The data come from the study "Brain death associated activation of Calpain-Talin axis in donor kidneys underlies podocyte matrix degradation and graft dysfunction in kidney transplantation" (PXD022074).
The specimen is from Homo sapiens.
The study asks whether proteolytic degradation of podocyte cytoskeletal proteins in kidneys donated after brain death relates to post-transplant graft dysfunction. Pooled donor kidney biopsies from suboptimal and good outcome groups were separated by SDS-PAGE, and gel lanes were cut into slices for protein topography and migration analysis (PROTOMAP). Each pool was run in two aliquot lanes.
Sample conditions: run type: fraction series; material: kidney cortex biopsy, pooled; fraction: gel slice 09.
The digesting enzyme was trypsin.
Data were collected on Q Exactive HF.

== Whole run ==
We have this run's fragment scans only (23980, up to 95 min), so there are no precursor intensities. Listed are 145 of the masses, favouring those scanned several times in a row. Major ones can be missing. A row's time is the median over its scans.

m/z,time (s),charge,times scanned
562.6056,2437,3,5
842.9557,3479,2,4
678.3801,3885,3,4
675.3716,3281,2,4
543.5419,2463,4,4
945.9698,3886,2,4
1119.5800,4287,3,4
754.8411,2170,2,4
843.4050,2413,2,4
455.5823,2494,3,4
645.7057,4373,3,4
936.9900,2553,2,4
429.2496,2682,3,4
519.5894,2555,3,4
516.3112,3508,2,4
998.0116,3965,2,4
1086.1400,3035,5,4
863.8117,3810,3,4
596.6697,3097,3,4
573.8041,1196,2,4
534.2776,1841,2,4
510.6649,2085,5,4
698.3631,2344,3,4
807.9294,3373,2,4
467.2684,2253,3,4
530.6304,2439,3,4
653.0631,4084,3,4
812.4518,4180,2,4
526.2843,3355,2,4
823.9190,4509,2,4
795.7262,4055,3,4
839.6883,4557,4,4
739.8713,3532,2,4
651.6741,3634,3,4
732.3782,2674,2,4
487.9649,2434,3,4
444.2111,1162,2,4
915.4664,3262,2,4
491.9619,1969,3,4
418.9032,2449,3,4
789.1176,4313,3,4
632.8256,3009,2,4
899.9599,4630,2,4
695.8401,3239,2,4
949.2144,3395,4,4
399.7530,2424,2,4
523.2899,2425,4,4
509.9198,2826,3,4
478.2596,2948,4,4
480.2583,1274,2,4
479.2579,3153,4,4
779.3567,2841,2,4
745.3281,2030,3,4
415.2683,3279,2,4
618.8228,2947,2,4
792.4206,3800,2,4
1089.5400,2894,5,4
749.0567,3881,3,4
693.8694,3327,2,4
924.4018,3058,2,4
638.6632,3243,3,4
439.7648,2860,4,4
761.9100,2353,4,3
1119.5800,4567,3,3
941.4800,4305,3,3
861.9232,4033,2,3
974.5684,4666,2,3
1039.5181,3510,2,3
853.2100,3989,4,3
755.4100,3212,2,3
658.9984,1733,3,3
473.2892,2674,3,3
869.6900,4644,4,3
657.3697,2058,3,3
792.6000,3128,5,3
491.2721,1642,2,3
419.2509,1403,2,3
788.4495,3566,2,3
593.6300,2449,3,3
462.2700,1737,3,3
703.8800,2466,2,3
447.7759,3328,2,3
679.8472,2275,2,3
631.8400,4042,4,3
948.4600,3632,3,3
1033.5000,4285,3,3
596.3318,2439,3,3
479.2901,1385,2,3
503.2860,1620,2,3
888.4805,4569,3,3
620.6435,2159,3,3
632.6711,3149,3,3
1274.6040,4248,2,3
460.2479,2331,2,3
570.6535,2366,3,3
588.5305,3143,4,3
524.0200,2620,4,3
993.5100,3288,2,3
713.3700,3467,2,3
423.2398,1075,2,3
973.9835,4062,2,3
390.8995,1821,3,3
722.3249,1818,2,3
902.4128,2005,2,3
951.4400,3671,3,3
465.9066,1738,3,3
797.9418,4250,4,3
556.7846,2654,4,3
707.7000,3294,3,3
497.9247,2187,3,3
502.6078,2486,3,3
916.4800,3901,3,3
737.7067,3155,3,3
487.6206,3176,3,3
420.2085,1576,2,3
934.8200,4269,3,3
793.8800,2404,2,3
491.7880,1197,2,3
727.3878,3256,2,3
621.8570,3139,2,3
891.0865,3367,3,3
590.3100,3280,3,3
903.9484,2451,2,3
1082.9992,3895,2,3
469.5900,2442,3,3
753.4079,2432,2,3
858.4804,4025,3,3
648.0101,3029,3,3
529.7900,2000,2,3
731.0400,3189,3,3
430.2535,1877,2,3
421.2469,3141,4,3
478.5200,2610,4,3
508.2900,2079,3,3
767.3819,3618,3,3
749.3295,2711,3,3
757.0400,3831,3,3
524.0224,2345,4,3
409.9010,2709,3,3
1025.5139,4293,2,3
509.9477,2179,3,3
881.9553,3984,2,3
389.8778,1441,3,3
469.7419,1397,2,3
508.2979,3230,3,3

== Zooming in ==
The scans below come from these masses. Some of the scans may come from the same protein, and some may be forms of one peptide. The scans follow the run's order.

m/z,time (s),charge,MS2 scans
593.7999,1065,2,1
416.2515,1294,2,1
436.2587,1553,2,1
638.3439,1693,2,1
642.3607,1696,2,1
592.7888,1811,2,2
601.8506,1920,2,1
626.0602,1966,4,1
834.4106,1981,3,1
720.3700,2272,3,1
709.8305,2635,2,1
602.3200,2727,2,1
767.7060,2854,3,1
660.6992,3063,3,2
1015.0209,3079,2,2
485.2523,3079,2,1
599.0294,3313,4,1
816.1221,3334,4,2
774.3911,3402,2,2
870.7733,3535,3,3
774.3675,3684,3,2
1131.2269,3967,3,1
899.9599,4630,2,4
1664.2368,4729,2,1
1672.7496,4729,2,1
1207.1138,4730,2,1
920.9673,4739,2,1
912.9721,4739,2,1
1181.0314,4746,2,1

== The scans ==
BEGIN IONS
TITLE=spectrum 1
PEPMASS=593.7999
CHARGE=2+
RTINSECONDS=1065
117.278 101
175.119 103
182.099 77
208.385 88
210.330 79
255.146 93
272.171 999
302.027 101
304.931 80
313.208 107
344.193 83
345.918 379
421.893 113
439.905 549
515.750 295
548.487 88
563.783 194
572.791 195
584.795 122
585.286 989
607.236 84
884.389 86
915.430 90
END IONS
Labelled peaks: 175.12: y1 +R, 272.17: y2 +P, 515.75: y8^2, 313.21: b2 +RR, 915.43: b7, 255.15: y2-17, 584.80: precursor-18^2, 585.29: precursor-17^2
Likeliest peptide: RRESQEEPR
Chance of being right: 0.95
Source protein: Epidermal growth factor receptor kinase substrate 8-like protein 2 (EPS8L2, Q9H6S3)

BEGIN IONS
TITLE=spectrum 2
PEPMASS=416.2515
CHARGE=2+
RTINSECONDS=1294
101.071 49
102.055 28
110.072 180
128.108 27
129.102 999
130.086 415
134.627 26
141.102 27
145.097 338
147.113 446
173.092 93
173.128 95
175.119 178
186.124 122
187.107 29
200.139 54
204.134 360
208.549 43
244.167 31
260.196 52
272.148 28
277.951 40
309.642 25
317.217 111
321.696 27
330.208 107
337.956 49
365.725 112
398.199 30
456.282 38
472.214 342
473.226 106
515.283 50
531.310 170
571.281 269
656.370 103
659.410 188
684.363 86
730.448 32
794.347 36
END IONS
Labelled peaks: 147.11: y1 +K, 204.13: y2 +G, 317.22: y3 +I, 531.31: y5 +DV, 659.41: y6 +K, 330.21: y6^2, 730.45: y7 +A, 365.73: y7^2, 173.09: b2 +TA, 515.28: b5 +KDV, 129.10: y1-18, 130.09: y1-17, 186.12: y2-18, 187.11: y2-17, 321.70: y6-17^2, 398.20: b4-18, 145.10: a2, 200.14: AK internal, 456.28: KDVI internal
Likeliest peptide: TAKDVIGK
Chance of being right: 0.99
Source protein: DnaJ homolog subfamily C member 2 (DNAJC2, Q99543)

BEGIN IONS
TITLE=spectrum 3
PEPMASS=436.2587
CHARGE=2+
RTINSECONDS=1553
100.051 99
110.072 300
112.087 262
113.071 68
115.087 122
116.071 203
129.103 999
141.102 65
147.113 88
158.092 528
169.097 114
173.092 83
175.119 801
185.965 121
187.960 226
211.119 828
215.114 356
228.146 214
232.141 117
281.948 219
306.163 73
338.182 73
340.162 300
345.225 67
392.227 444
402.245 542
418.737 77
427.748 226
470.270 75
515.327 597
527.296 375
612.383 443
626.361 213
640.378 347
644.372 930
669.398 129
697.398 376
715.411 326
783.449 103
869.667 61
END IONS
Labelled peaks: 175.12: y1 +R, 232.14: y2 +G, 345.23: y3 +L, 402.25: y4 +G, 515.33: y5 +L, 644.37: y6 +E, 228.15: b2 +AR, 470.27: b4 +EL, 527.30: b5 +G, 640.38: b6 +L, 697.40: b7 +G, 158.09: y1-17, 215.11: y2-17, 626.36: y6-18, 783.45: y7-17, 392.23: y7-17^2, 211.12: b2-17, 340.16: b3-17, 612.38: a6, 427.75: precursor-17^2, 112.09: immonium R-17
Likeliest peptide: ARELGLGR
Chance of being right: 0.99
Source protein: Calpain-1 catalytic subunit (CAPN1, P07384)

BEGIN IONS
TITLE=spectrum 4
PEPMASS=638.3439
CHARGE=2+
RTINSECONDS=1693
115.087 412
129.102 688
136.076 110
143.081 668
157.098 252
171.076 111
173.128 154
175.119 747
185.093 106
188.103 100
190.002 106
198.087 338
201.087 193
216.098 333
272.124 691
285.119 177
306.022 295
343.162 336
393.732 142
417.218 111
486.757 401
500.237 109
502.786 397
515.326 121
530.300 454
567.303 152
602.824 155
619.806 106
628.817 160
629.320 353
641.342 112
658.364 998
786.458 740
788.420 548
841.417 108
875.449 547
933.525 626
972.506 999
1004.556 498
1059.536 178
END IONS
Labelled peaks: 175.12: y1 +R, 417.22: y3 +NQ, 530.30: y4 +L, 658.36: y5 +Q, 786.46: y6 +K, 393.73: y6^2, 933.53: y7 +F, 1004.56: y8 +A, 502.79: y8^2, 567.30: y9^2 +E, 602.82: y10^2 +A, 143.08: b2 +AA, 272.12: b3 +E, 343.16: b4 +A, 641.34: y5-17, 115.09: a2, 201.09: AE internal
Likeliest peptide: AAEAFKQLNQR
Chance of being right: 0.99
Source protein: Epidermal growth factor receptor kinase substrate 8-like protein 2 (EPS8L2, Q9H6S3)

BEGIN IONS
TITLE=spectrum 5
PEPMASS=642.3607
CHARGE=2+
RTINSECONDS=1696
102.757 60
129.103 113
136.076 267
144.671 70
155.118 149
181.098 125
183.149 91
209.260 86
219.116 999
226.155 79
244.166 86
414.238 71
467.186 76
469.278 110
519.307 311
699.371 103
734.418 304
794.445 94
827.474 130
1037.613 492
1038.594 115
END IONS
Labelled peaks: 244.17: y2 +PK, 827.47: y7, 414.24: y7^2, 1037.61: y9 +PL, 519.31: y9^2, 129.10: y1-18, 226.16: y2-18, 219.12: a2
Likeliest peptide: M[Oxidation]VPLLNKNNPK
Chance of being right: 0.90
Source protein: Junction plakoglobin (JUP, P14923)

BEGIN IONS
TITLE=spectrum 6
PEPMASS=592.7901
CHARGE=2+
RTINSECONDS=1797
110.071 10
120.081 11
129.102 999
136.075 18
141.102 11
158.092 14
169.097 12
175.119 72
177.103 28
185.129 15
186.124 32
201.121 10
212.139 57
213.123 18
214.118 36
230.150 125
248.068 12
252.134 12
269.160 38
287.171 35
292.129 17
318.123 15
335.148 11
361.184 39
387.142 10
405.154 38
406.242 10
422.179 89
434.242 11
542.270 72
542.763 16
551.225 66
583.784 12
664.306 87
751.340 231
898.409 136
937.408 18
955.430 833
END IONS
Labelled peaks: 175.12: y1 +R, 335.15: y2 +C[Carbamidomethyl], 422.18: y3 +S, 551.23: y4 +E, 664.31: y5 +L, 751.34: y6 +S, 898.41: y7 +F, 955.43: y8 +G, 542.27: y9^2 +K, 230.15: b2 +TK, 287.17: b3 +G, 434.24: b4 +F, 158.09: y1-17, 318.12: y2-17, 405.15: y3-17, 212.14: b2-18, 213.12: b2-17, 269.16: b3-18, 252.13: b5-18^2, 406.24: a4, 583.78: precursor-18^2, 186.12: KG internal, 248.07: SC[Carbamidomethyl] internal, 292.13: GFS internal, 120.08: immonium F
Likeliest peptide: TKGFSLESC[Carbamidomethyl]R
Chance of being right: 0.99
Source protein: Calpain-1 catalytic subunit (CAPN1, P07384)

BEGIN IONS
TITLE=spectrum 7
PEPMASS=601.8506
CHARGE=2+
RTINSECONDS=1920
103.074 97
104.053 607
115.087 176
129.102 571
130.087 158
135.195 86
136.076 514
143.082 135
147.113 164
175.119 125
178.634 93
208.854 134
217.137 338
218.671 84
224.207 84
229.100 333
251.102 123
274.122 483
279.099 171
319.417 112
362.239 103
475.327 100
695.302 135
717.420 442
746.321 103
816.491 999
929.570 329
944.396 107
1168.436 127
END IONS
Labelled peaks: 147.11: y1 +K, 362.24: y3 +SK, 475.33: y4 +L, 717.42: y6 +NQ, 816.49: y7 +V, 929.57: y8 +I, 143.08: b2 +AA, 274.12: b3 +M, 129.10: y1-18, 130.09: y1-17, 115.09: a2, 104.05: immonium M
Likeliest peptide: AAMIVNQLSKK
Chance of being right: 0.99
Source protein: Junction plakoglobin (JUP, P14923)

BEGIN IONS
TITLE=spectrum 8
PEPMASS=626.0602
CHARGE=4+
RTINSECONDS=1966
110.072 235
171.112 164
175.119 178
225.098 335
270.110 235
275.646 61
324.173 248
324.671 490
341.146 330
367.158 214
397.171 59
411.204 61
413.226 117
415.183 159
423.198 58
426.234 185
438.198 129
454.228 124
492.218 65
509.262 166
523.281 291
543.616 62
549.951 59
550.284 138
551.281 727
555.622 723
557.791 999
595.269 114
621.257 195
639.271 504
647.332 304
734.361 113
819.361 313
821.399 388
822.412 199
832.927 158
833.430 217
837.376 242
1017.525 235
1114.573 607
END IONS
Labelled peaks: 175.12: y1 +R, 413.23: y3 +TH, 550.28: y4 +H, 275.65: y4^2, 647.33: y5 +P, 324.17: y5^2, 734.36: y6 +S, 821.40: y7 +S, 411.20: y7^2, 1017.53: y9 +PV, 509.26: y9^2, 1114.57: y10 +P, 557.79: y10^2, 832.93: y16^2, 555.62: y16^3, 225.10: b2 +HS, 423.20: b4 +PT, 639.27: b6 +SE, 837.38: b8 +PT, 492.22: b5-18, 621.26: b6-18, 819.36: b8-18, 270.11: PGD internal, 341.15: PGDA internal, 367.16: PPGD internal, 415.18: PTSE internal, 438.20: PPGDA internal, 454.23: PGDAL internal, 551.28: PPGDAL internal, 110.07: immonium H, 833.43: y16^2+i
Likeliest peptide: HSPTSEPTPPGDALPPVSSPHTHR
Chance of being right: 0.99
Source protein: Epidermal growth factor receptor kinase substrate 8-like protein 2 (EPS8L2, Q9H6S3)

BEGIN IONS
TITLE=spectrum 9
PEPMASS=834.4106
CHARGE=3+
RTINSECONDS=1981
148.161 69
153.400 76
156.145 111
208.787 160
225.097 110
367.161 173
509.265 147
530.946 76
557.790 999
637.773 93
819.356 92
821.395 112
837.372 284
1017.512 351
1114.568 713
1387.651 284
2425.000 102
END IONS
Same neutral mass as scan 8, at another charge and at about the same time. Shared peaks include that scan's b2, b8, y7, y9, y9^2, y10 and y10^2.
Labelled peaks: 821.40: y7, 1017.51: y9 +PV, 509.27: y9^2, 1114.57: y10 +P, 557.79: y10^2, 225.10: b2 +HS, 837.37: b8, 1387.65: b14, 819.36: b8-18, 367.16: PPGD internal
Likeliest peptide: HSPTSEPTPPGDALPPVSSPHTHR
Chance of being right: 0.60
Source protein: Epidermal growth factor receptor kinase substrate 8-like protein 2 (EPS8L2, Q9H6S3), if the peptide is right

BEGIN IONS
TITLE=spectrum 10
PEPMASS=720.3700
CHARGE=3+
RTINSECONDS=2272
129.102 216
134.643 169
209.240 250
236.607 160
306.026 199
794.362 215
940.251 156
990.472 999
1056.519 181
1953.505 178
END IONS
Labelled peaks: 794.36: y8, 990.47: y10 +PV, 1056.52: b10
Likeliest peptide: EVTKLDNGQALPVTSASSEGR
Chance of being right: 0.60
Source protein: Solute carrier family 13 member 2 (SLC13A2, Q13183), if the peptide is right

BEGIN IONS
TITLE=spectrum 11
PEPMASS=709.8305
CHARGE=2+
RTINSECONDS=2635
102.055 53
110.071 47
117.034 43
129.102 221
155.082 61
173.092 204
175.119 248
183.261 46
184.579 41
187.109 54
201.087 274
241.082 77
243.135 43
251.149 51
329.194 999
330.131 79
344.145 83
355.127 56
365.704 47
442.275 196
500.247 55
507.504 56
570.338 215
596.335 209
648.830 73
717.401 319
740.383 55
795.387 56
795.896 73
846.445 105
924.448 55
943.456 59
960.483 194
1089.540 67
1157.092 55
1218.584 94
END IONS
Labelled peaks: 175.12: y1 +R, 329.19: y3 +PG, 442.28: y4 +I, 570.34: y5 +Q, 717.40: y6 +F, 846.45: y7 +E, 960.48: y8 +N, 1089.54: y9 +E, 1218.58: y10 +E, 201.09: b2 +AE, 330.13: b3 +E, 943.46: y8-17, 173.09: a2, 155.08: PG internal, 102.06: immonium E
Likeliest peptide: AEEENEFQIPGR
Chance of being right: 0.99
Source protein: Spartin (SPART, Q8N0X7)

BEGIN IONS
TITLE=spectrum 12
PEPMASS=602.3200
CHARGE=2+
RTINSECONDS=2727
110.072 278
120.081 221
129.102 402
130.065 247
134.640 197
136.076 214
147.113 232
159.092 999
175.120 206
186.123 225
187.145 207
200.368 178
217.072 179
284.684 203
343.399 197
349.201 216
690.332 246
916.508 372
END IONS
Labelled peaks: none made
Likeliest peptide: no confident match

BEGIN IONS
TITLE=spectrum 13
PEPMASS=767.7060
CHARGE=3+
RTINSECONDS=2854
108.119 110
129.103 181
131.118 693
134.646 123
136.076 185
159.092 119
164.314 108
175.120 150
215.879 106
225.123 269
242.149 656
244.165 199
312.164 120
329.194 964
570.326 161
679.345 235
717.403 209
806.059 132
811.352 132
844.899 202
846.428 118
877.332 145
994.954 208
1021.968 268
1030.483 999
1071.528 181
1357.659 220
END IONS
Relative to scan 11, the neutral mass is about 882.45 Da heavier. The peaks in common include scan 11's y1, y3, y5 and y6.
Labelled peaks: 175.12: y1 +R, 329.19: y3 +PG, 570.33: y5 +QI, 717.40: y6 +F, 844.90: y14^2, 994.95: y16^2 +NW, 1030.48: y17^2 +A, 242.15: b2 +LQ, 312.16: y3-17, 1071.53: y9-18, 1021.97: y17-17^2, 225.12: b2-17, 159.09: immonium W
Likeliest peptide: LQANWNRAEEENEFQIPGR
Chance of being right: 0.90
Source protein: Spartin (SPART, Q8N0X7)

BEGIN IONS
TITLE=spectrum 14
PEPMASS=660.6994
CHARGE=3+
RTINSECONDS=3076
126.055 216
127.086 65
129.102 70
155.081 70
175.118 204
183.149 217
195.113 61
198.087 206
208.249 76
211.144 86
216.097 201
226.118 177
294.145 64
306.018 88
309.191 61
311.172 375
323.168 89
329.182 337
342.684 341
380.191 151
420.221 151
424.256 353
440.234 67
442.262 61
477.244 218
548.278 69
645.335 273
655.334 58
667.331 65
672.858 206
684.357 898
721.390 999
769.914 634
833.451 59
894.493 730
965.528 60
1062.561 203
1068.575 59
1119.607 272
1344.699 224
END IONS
Labelled peaks: 175.12: y1 +R, 440.23: y3 +QH, 684.36: y5 +PF, 342.68: y5^2, 894.49: y7 +PI, 965.53: y8 +A, 1119.61: y10 +GP, 1344.70: y12 +PQ, 672.86: y12^2, 721.39: y13^2 +P, 769.91: y14^2 +P, 216.10: b2 +QS, 329.18: b3 +I, 442.26: b4 +L, 667.33: y5-17, 198.09: b2-18, 311.17: b3-18, 424.26: b4-18, 1068.58: b11-18, 127.09: GP-28 internal, 155.08: GP internal, 183.15: LP-28 internal, 195.11: PP internal, 211.14: LP internal, 226.12: PQ internal, 323.17: PPQ internal, 380.19: PPQG internal, 420.22: PPPQ internal, 477.24: PPPQG internal, 548.28: PPQGPA internal
Likeliest peptide: QSILPPPQGPAPIPFQHR
Chance of being right: 0.99
Source protein: Epidermal growth factor receptor kinase substrate 8-like protein 2 (EPS8L2, Q9H6S3)

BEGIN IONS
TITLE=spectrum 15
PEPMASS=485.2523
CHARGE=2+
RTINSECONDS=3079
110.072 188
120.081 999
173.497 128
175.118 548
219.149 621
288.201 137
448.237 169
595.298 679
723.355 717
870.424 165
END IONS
Labelled peaks: 175.12: y1 +R, 288.20: y2 +L, 595.30: y4 +FC[Carbamidomethyl], 723.36: y5 +Q, 870.42: y6 +F, 219.15: a2, 120.08: immonium F
Likeliest peptide: VFQFC[Carbamidomethyl]LR
Chance of being right: 0.99
Source protein: Myotubularin-related protein 12 (MTMR12, Q9C0I1)

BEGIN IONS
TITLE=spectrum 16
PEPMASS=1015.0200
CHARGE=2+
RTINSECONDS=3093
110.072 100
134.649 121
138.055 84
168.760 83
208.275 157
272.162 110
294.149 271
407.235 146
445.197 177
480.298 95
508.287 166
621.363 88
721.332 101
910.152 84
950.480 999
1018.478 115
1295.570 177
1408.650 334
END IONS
Labelled peaks: 1018.48: y9, 1295.57: y11 +NY, 1408.65: y12 +I, 272.16: b3 +SAI, 508.29: b5 +VH, 621.36: b6 +L, 110.07: immonium H
Likeliest peptide: SAIVHLINYQDDAELATR
Chance of being right: 0.90
Source protein: Junction plakoglobin (JUP, P14923)

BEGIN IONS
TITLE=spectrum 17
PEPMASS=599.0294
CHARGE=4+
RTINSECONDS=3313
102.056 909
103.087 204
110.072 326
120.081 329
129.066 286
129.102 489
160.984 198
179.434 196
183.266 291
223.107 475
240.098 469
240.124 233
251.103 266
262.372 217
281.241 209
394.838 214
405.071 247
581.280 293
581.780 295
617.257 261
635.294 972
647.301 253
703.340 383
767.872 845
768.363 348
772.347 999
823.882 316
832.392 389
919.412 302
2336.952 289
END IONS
Labelled peaks: 635.29: y5, 772.35: y6 +H, 919.41: y7 +F, 581.28: y9^2 +NK, 703.34: y11^2 +LM, 767.87: y12^2 +E, 832.39: y13^2 +E, 617.26: b6, 823.88: y13-17^2, 240.10: b2-17, 102.06: immonium E, 110.07: immonium H, 120.08: immonium F, 581.78: y9^2+i
Likeliest peptide: QQSGSELEELMNKFHSMNQR
Chance of being right: 0.90
Source protein: Epidermal growth factor receptor kinase substrate 8-like protein 2 (EPS8L2, Q9H6S3)

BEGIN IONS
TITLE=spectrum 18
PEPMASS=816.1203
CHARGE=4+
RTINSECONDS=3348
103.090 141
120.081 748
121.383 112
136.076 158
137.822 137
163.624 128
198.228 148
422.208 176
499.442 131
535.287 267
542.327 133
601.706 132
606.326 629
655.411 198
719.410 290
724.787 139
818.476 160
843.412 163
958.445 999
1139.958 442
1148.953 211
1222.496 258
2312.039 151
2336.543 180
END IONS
Labelled peaks: 422.21: y3 +M[Oxidation]QK, 535.29: y4 +L, 606.33: y5 +A, 719.41: y6 +L, 818.48: y7 +V, 843.41: b7, 958.45: b8 +D, 1148.95: b20^2, 1222.50: b21^2 +F, 542.33: y5-64, 655.41: y6-64, 1139.96: b20-18^2, 120.08: immonium F, 136.08: immonium Y
Likeliest peptide: IRLDETDDPDDYGDRESGC[Carbamidomethyl]SFVLALM[Oxidation]QK
Chance of being right: 0.90
Source protein: Calpain-1 catalytic subunit (CAPN1, P07384)

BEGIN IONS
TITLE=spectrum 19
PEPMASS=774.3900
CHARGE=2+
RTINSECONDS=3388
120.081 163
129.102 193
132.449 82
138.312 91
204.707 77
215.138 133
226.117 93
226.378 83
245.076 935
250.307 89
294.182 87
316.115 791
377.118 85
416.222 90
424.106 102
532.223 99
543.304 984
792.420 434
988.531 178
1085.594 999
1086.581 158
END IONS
Labelled peaks: 792.42: y7, 988.53: y9 +PV, 1085.59: y10 +P, 543.30: y10^2, 245.08: b2 +DE, 316.12: b3 +A, 129.10: y1-18, 226.12: PQ internal, 294.18: PPV internal, 120.08: immonium F
Likeliest peptide: DEAFPPVPQSLGYK
Chance of being right: 0.90
Source protein: Calpain-1 catalytic subunit (CAPN1, P07384)

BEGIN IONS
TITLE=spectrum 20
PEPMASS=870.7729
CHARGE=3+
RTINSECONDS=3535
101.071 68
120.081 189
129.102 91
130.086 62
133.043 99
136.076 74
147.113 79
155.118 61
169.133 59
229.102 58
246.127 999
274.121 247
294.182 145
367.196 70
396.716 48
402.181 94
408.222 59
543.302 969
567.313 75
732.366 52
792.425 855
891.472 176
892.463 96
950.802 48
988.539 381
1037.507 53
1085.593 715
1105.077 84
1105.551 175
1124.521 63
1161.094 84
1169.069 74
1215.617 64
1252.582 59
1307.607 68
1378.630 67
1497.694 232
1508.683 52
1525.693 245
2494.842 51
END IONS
Relative to scan 19, this peptide measures about 1062.53 Da heavier. Shared peaks include scan 19's y7, y9, y10 and y10^2. Shifted by that mass: that scan's b2 to 1307.61 (b11 here), b3 to 1378.63 (b12 here).
Labelled peaks: 147.11: y1 +K, 367.20: y3 +GY, 567.31: y5 +SL, 792.43: y7 +PQ, 396.72: y7^2, 988.54: y9 +PV, 1085.59: y10 +P, 543.30: y10^2, 1105.08: y20^2, 274.12: b2 +C[Carbamidomethyl]L, 402.18: b3 +Q, 1307.61: b11, 1378.63: b12 +A, 1525.69: b13 +F, 129.10: y1-18, 130.09: y1-17, 1508.68: b13-17, 133.04: a1, 246.13: a2, 294.18: PPV internal, 101.07: immonium Q, 120.08: immonium F, 136.08: immonium Y
Likeliest peptide: C[Carbamidomethyl]LQSGTLFRDEAFPPVPQSLGYK
Chance of being right: 0.90
Source protein: Calpain-1 catalytic subunit (CAPN1, P07384)

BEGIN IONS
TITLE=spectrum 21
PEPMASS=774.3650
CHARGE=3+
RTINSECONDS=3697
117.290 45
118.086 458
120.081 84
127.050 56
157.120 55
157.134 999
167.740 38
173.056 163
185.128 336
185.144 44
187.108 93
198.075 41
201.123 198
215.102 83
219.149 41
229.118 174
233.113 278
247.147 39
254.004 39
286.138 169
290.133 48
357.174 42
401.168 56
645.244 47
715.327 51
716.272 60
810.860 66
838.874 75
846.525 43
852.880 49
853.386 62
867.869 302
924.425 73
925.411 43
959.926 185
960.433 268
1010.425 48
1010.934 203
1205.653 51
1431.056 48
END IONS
Labelled peaks: 118.09: y1 +V, 233.11: y2 +D, 290.13: y3 +G, 185.13: b2 +AL, 357.17: b4 +GD, 716.27: b7 +EDD, 852.88: b15^2, 959.93: b17^2 +VD, 215.10: y2-18, 157.13: a2, 173.06: GD internal, 201.12: DL-28 internal, 229.12: DL internal, 286.14: LGD internal, 401.17: DLGD internal, 120.08: immonium F, 853.39: b15^2+i, 960.43: b17^2+i
Likeliest peptide: ALGDEDDLAKREDEFVDLGDV
Chance of being right: 0.90
Source protein: Myotubularin-related protein 12 (MTMR12, Q9C0I1)

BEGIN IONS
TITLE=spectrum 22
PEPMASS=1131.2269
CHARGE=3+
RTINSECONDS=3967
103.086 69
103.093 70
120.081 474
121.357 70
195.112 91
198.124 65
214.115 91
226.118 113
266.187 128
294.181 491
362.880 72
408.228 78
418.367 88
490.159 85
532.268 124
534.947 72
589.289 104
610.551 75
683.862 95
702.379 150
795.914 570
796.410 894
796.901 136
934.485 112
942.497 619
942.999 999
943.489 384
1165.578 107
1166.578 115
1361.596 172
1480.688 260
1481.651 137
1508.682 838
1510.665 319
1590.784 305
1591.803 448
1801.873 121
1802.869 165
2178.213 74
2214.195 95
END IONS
Labelled peaks: 532.27: y5, 589.29: y6 +G, 702.38: y7 +L, 1165.58: y11, 1590.78: y15, 795.91: y15^2, 942.50: y18^2 +PPV, 1361.60: b12, 1508.68: b13 +F, 1801.87: b16 +PPV, 1480.69: a13, 294.18: PPV internal, 120.08: immonium F, 796.41: y15^2+i, 943.00: y18^2+i, 1166.58: y11+i, 1802.87: b16+i
Likeliest peptide: C[Carbamidomethyl]LQ[Ammonia-loss]SGTLFRDEAFPPVPQSLGYKDLGPNSSK
Chance of being right: 0.35
Source protein: Calpain-1 catalytic subunit (CAPN1, P07384), if the peptide is right

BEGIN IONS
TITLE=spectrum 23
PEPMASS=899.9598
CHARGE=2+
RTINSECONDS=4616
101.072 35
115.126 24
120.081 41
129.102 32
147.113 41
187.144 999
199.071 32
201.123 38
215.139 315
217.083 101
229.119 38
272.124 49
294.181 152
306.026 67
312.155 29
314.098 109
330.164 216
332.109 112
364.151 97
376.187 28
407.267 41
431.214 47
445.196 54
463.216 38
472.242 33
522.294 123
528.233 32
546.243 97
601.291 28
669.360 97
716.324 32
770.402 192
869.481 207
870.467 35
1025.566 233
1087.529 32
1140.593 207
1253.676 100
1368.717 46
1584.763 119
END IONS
Labelled peaks: 147.11: y1 +K, 294.18: y2 +F, 407.27: y3 +L, 522.29: y4 +D, 669.36: y5 +F, 770.40: y6 +T, 869.48: y7 +V, 1025.57: y9 +GV, 1140.59: y10 +D, 1253.68: y11 +L, 1368.72: y12 +D, 1584.76: y14 +DT, 215.14: b2 +TL, 330.16: b3 +D, 431.21: b4 +T, 546.24: b5 +D, 129.10: y1-18, 312.16: b3-18, 528.23: b5-18, 187.14: a2, 199.07: DT-18 internal, 201.12: VT internal, 217.08: DT internal, 229.12: LD internal, 272.12: DGV internal, 314.10: DTD-18 internal, 332.11: DTD internal, 364.15: TFD internal, 376.19: FDL internal, 445.20: LDTD internal, 463.22: VTFD internal, 120.08: immonium F
Likeliest peptide: TLDTDLDGVVTFDLFK
Chance of being right: 0.99
Source protein: Calpain-1 catalytic subunit (CAPN1, P07384)

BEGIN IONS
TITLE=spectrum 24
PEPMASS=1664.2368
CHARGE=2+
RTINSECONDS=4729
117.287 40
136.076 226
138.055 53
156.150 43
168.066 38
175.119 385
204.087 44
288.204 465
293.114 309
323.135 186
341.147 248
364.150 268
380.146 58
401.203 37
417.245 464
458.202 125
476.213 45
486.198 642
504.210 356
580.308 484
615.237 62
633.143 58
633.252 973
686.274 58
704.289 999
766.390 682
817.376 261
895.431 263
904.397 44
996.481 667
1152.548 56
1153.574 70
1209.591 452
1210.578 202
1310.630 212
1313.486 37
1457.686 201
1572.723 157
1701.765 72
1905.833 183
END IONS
Labelled peaks: 175.12: y1 +R, 288.20: y2 +L, 417.25: y3 +E, 580.31: y4 +Y, 766.39: y5 +W, 895.43: y6 +E, 996.48: y7 +T, 1209.59: y10 +GGV, 1310.63: y11 +T, 1457.69: y12 +F, 1572.72: y13 +D, 1701.77: y14 +E, 341.15: b4, 504.21: b5 +Y, 633.25: b6 +E, 704.29: b7 +A, 817.38: b8 +L, 904.40: b9 +S, 323.14: b4-18, 486.20: b5-18, 615.24: b6-18, 686.27: b7-18, 476.21: a5, 293.11: YE internal, 364.15: YEA internal, 380.15: SYE internal, 401.20: EALS internal, 136.08: immonium Y
Likeliest peptide: VN[Ammonia-loss]GSYEALSGGSTSEGFEDFTGGVTEWYELR
Chance of being right: 0.70
Source protein: Calpain-1 catalytic subunit (CAPN1, P07384), if the peptide is right

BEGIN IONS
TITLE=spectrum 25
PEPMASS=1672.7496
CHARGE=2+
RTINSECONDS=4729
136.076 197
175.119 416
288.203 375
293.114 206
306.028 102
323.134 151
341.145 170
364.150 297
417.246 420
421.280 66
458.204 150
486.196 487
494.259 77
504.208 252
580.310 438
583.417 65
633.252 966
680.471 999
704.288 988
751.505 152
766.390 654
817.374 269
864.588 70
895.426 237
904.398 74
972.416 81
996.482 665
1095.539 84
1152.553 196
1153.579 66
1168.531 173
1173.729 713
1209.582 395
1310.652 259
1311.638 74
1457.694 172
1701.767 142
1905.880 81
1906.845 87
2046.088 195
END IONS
Labelled peaks: 175.12: y1 +R, 288.20: y2 +L, 417.25: y3 +E, 580.31: y4 +Y, 766.39: y5 +W, 895.43: y6 +E, 996.48: y7 +T, 1095.54: y8 +V, 1152.55: y9 +G, 1209.58: y10 +G, 1310.65: y11 +T, 1457.69: y12 +F, 1701.77: y14 +ED, 1905.88: y16 +GF, 341.15: b4-17, 504.21: b5-17, 633.25: b6-17, 704.29: b7-17, 817.37: b8-17, 904.40: b9-17, 293.11: YE internal, 364.15: YEA internal, 136.08: immonium Y
Likeliest peptide: VNGSYEALSGGSTSEGFEDFTGGVTEWYELR
Chance of being right: 0.90
Source protein: Calpain-1 catalytic subunit (CAPN1, P07384)

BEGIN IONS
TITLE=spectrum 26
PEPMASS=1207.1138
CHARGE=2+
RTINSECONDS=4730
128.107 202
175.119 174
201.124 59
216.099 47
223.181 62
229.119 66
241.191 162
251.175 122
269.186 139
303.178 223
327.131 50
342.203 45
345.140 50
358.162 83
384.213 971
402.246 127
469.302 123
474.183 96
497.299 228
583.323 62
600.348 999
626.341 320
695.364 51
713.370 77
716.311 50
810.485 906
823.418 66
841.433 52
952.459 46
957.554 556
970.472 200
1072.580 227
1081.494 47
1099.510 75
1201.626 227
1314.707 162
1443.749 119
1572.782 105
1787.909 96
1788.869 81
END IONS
Labelled peaks: 175.12: y1 +R, 303.18: y2 +Q, 402.25: y3 +V, 600.35: y5 +PT, 810.49: y7 +PL, 957.55: y8 +F, 1072.58: y9 +D, 1201.63: y10 +E, 1314.71: y11 +L, 1443.75: y12 +E, 1572.78: y13 +E, 269.19: b2 +[Acetyl]-LL, 384.21: b3 +D, 497.30: b4 +I, 626.34: b5 +E, 713.37: b6 +S, 841.43: b7 +Q, 970.47: b8 +E, 1099.51: b9 +E, 583.32: y5-17, 251.18: b2-18, 695.36: b6-18, 823.42: b7-18, 952.46: b8-18, 128.11: a1, 241.19: a2, 469.30: a4, 201.12: TV internal, 216.10: SQ internal, 229.12: LD internal, 327.13: ESQ-18 internal, 342.20: LDI internal, 345.14: ESQ internal, 358.16: DIE internal, 474.18: ESQE internal
Likeliest peptide: [Acetyl]-LLDIESQEELEDFPLPTVQR
Chance of being right: 0.90
Source protein: Epidermal growth factor receptor kinase substrate 8-like protein 2 (EPS8L2, Q9H6S3)

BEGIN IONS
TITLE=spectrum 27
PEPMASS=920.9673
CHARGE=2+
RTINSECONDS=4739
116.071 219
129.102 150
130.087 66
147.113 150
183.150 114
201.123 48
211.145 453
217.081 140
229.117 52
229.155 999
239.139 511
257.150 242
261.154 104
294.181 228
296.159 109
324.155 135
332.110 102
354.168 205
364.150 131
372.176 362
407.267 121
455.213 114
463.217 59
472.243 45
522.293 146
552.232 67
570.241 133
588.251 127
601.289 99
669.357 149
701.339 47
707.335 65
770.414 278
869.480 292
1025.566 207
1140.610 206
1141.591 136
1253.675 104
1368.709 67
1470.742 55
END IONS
Against scan 23, the neutral mass is about 42.02 Da heavier. Recurring here: scan 23's y4, y5, y6, y7, y9, y10, y11 and y12. Shifted by that mass: scan 23's b2 to 257.15, b3 to 372.18, b5 to 588.25.
Labelled peaks: 147.11: y1 +K, 294.18: y2 +F, 407.27: y3 +L, 522.29: y4 +D, 669.36: y5 +F, 770.41: y6 +T, 869.48: y7 +V, 1025.57: y9 +GV, 1140.61: y10 +D, 1253.68: y11 +L, 1368.71: y12 +D, 257.15: b2 +[Acetyl]-TL, 372.18: b3 +D, 588.25: b5 +TD, 701.34: b6 +L, 129.10: y1-18, 130.09: y1-17, 239.14: b2-18, 354.17: b3-18, 455.21: b4-18, 570.24: b5-18, 116.07: a1, 229.16: a2, 201.12: VT internal, 217.08: DT internal, 229.12: LD internal, 332.11: DTD internal, 364.15: TFD internal, 463.22: VTFD internal
Likeliest peptide: [Acetyl]-TLDTDLDGVVTFDLFK
Chance of being right: 0.90
Source protein: Calpain-1 catalytic subunit (CAPN1, P07384)

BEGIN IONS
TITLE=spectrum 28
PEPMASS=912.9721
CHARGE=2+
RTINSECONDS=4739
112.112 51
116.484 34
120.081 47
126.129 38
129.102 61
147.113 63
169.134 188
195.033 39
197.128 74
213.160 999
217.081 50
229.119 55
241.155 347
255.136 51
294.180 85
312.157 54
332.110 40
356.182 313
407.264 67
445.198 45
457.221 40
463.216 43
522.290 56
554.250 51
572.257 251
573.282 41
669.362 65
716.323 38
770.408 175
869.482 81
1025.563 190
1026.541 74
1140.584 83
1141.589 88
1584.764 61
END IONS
Compared with scan 23, the neutral mass is about 26.02 Da heavier. The peaks in common include scan 23's y3, y4, y5, y6, y7, y9, y10 and y14. Moved by the same mass: scan 23's b3 to 356.18, b5 to 572.26.
Labelled peaks: 147.11: y1 +K, 294.18: y2 +F, 407.26: y3 +L, 522.29: y4 +D, 669.36: y5 +F, 770.41: y6 +T, 869.48: y7 +V, 1025.56: y9 +GV, 1140.58: y10 +D, 1584.76: y14, 241.16: b2 +[Delta:H(2)C(2)]-TL, 356.18: b3 +D, 457.22: b4 +T, 572.26: b5 +D, 129.10: y1-18, 554.25: b5-18, 213.16: a2, 217.08: DT internal, 229.12: LD internal, 332.11: DTD internal, 463.22: VTFD internal, 120.08: immonium F, 1141.59: y10+i
Likeliest peptide: [Delta:H(2)C(2)]-TLDTDLDGVVTFDLFK
Chance of being right: 0.85
Source protein: Calpain-1 catalytic subunit (CAPN1, P07384)

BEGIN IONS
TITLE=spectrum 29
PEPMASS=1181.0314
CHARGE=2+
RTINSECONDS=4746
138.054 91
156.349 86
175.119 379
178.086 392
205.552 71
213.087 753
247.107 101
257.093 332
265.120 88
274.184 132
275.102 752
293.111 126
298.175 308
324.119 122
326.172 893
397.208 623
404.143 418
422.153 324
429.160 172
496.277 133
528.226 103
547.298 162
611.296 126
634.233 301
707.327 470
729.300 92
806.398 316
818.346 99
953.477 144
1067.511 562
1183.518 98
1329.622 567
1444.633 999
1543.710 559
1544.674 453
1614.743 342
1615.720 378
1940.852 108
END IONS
Labelled peaks: 175.12: y1 +R, 274.18: y2 +V, 547.30: y4 +C[Carbamidomethyl]L, 707.33: y5 +C[Carbamidomethyl], 806.40: y6 +V, 953.48: y7 +F, 1067.51: y8 +N, 1329.62: y10 +FD, 1444.63: y11 +D, 1543.71: y12 +V, 1614.74: y13 +A, 293.11: b2 +[Acetyl]-YS, 422.15: b3 +E, 634.23: b5 +PD, 818.35: b7 +LA, 275.10: b2-18, 404.14: b3-18, 729.30: b6-18, 178.09: a1, 265.12: a2, 213.09: PD internal, 326.17: PDL internal, 397.21: PDLA internal, 429.16: SEPD internal, 496.28: PDLAV internal
Likeliest peptide: [Acetyl]-YSEPDLAVDFDNFVC[Carbamidomethyl]C[Carbamidomethyl]LVR
Chance of being right: 0.85
Source protein: Calpain-1 catalytic subunit (CAPN1, P07384)

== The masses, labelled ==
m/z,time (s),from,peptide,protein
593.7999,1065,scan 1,RRESQEEPR,EPS8L2
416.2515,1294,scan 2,TAKDVIGK,DNAJC2
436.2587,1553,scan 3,ARELGLGR,CAPN1
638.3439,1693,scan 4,AAEAFKQLNQR,EPS8L2
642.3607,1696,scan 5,M[Oxidation]VPLLNKNNPK,JUP
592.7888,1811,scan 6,TKGFSLESC[Carbamidomethyl]R,CAPN1
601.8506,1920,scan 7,AAMIVNQLSKK,JUP
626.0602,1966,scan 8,HSPTSEPTPPGDALPPVSSPHTHR,EPS8L2
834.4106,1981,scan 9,HSPTSEPTPPGDALPPVSSPHTHR (uncertain),"EPS8L2, if the peptide is right"
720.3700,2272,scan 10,EVTKLDNGQALPVTSASSEGR (uncertain),"SLC13A2, if the peptide is right"
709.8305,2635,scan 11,AEEENEFQIPGR,SPART
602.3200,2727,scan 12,unassigned,-
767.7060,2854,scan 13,LQANWNRAEEENEFQIPGR,SPART
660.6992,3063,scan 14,QSILPPPQGPAPIPFQHR,EPS8L2
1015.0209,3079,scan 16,SAIVHLINYQDDAELATR,JUP
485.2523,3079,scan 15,VFQFC[Carbamidomethyl]LR,MTMR12
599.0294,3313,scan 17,QQSGSELEELMNKFHSMNQR,EPS8L2
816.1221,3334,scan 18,IRLDETDDPDDYGDRESGC[Carbamidomethyl]SFVLALM[Oxidation]QK,CAPN1
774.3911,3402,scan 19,DEAFPPVPQSLGYK,CAPN1
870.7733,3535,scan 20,C[Carbamidomethyl]LQSGTLFRDEAFPPVPQSLGYK,CAPN1
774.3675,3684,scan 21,ALGDEDDLAKREDEFVDLGDV,MTMR12
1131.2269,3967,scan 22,C[Carbamidomethyl]LQ[Ammonia-loss]SGTLFRDEAFPPVPQSLGYKDLGPNSSK (only a guess),"CAPN1, if the peptide is right"
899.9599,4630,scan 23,TLDTDLDGVVTFDLFK,CAPN1
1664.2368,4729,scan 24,VN[Ammonia-loss]GSYEALSGGSTSEGFEDFTGGVTEWYELR (uncertain),"CAPN1, if the peptide is right"
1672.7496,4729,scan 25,VNGSYEALSGGSTSEGFEDFTGGVTEWYELR,CAPN1
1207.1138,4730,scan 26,[Acetyl]-LLDIESQEELEDFPLPTVQR,EPS8L2
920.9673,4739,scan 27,[Acetyl]-TLDTDLDGVVTFDLFK,CAPN1
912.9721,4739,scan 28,[Delta:H(2)C(2)]-TLDTDLDGVVTFDLFK,CAPN1
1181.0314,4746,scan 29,[Acetyl]-YSEPDLAVDFDNFVC[Carbamidomethyl]C[Carbamidomethyl]LVR,CAPN1

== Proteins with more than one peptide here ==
- Scans 1, 4, 8, 14, 17 and 26: 6 peptides of Epidermal growth factor receptor kinase substrate 8-like protein 2 (EPS8L2, Q9H6S3). These scans cover residues 103-122, 196-213, 237-245, 276-286, 462-485 and 691-710 of its 715 residues. Scan 9 may belong here too.
- Scans 3, 6, 18, 19, 20, 23, 25, 27, 28 and 29: 8 peptides of Calpain-1 catalytic subunit (CAPN1, P07384). These scans cover residues 23-30, 49-71, 198-228, 399-426, 582-591, 663-681 and 691-706 of its 714 residues. Scans 22 and 24 may belong here too.
- Scans 5, 7 and 16: 3 peptides of Junction plakoglobin (JUP, P14923). These scans cover residues 125-142, 162-172 and 273-283 of its 745 residues.
- Scans 11 and 13: 2 peptides of Spartin (SPART, Q8N0X7). These scans cover residues 335-353 of its 666 residues.
- Scans 15 and 21: 2 peptides of Myotubularin-related protein 12 (MTMR12, Q9C0I1). These scans cover residues 148-154 and 727-747 of its 747 residues.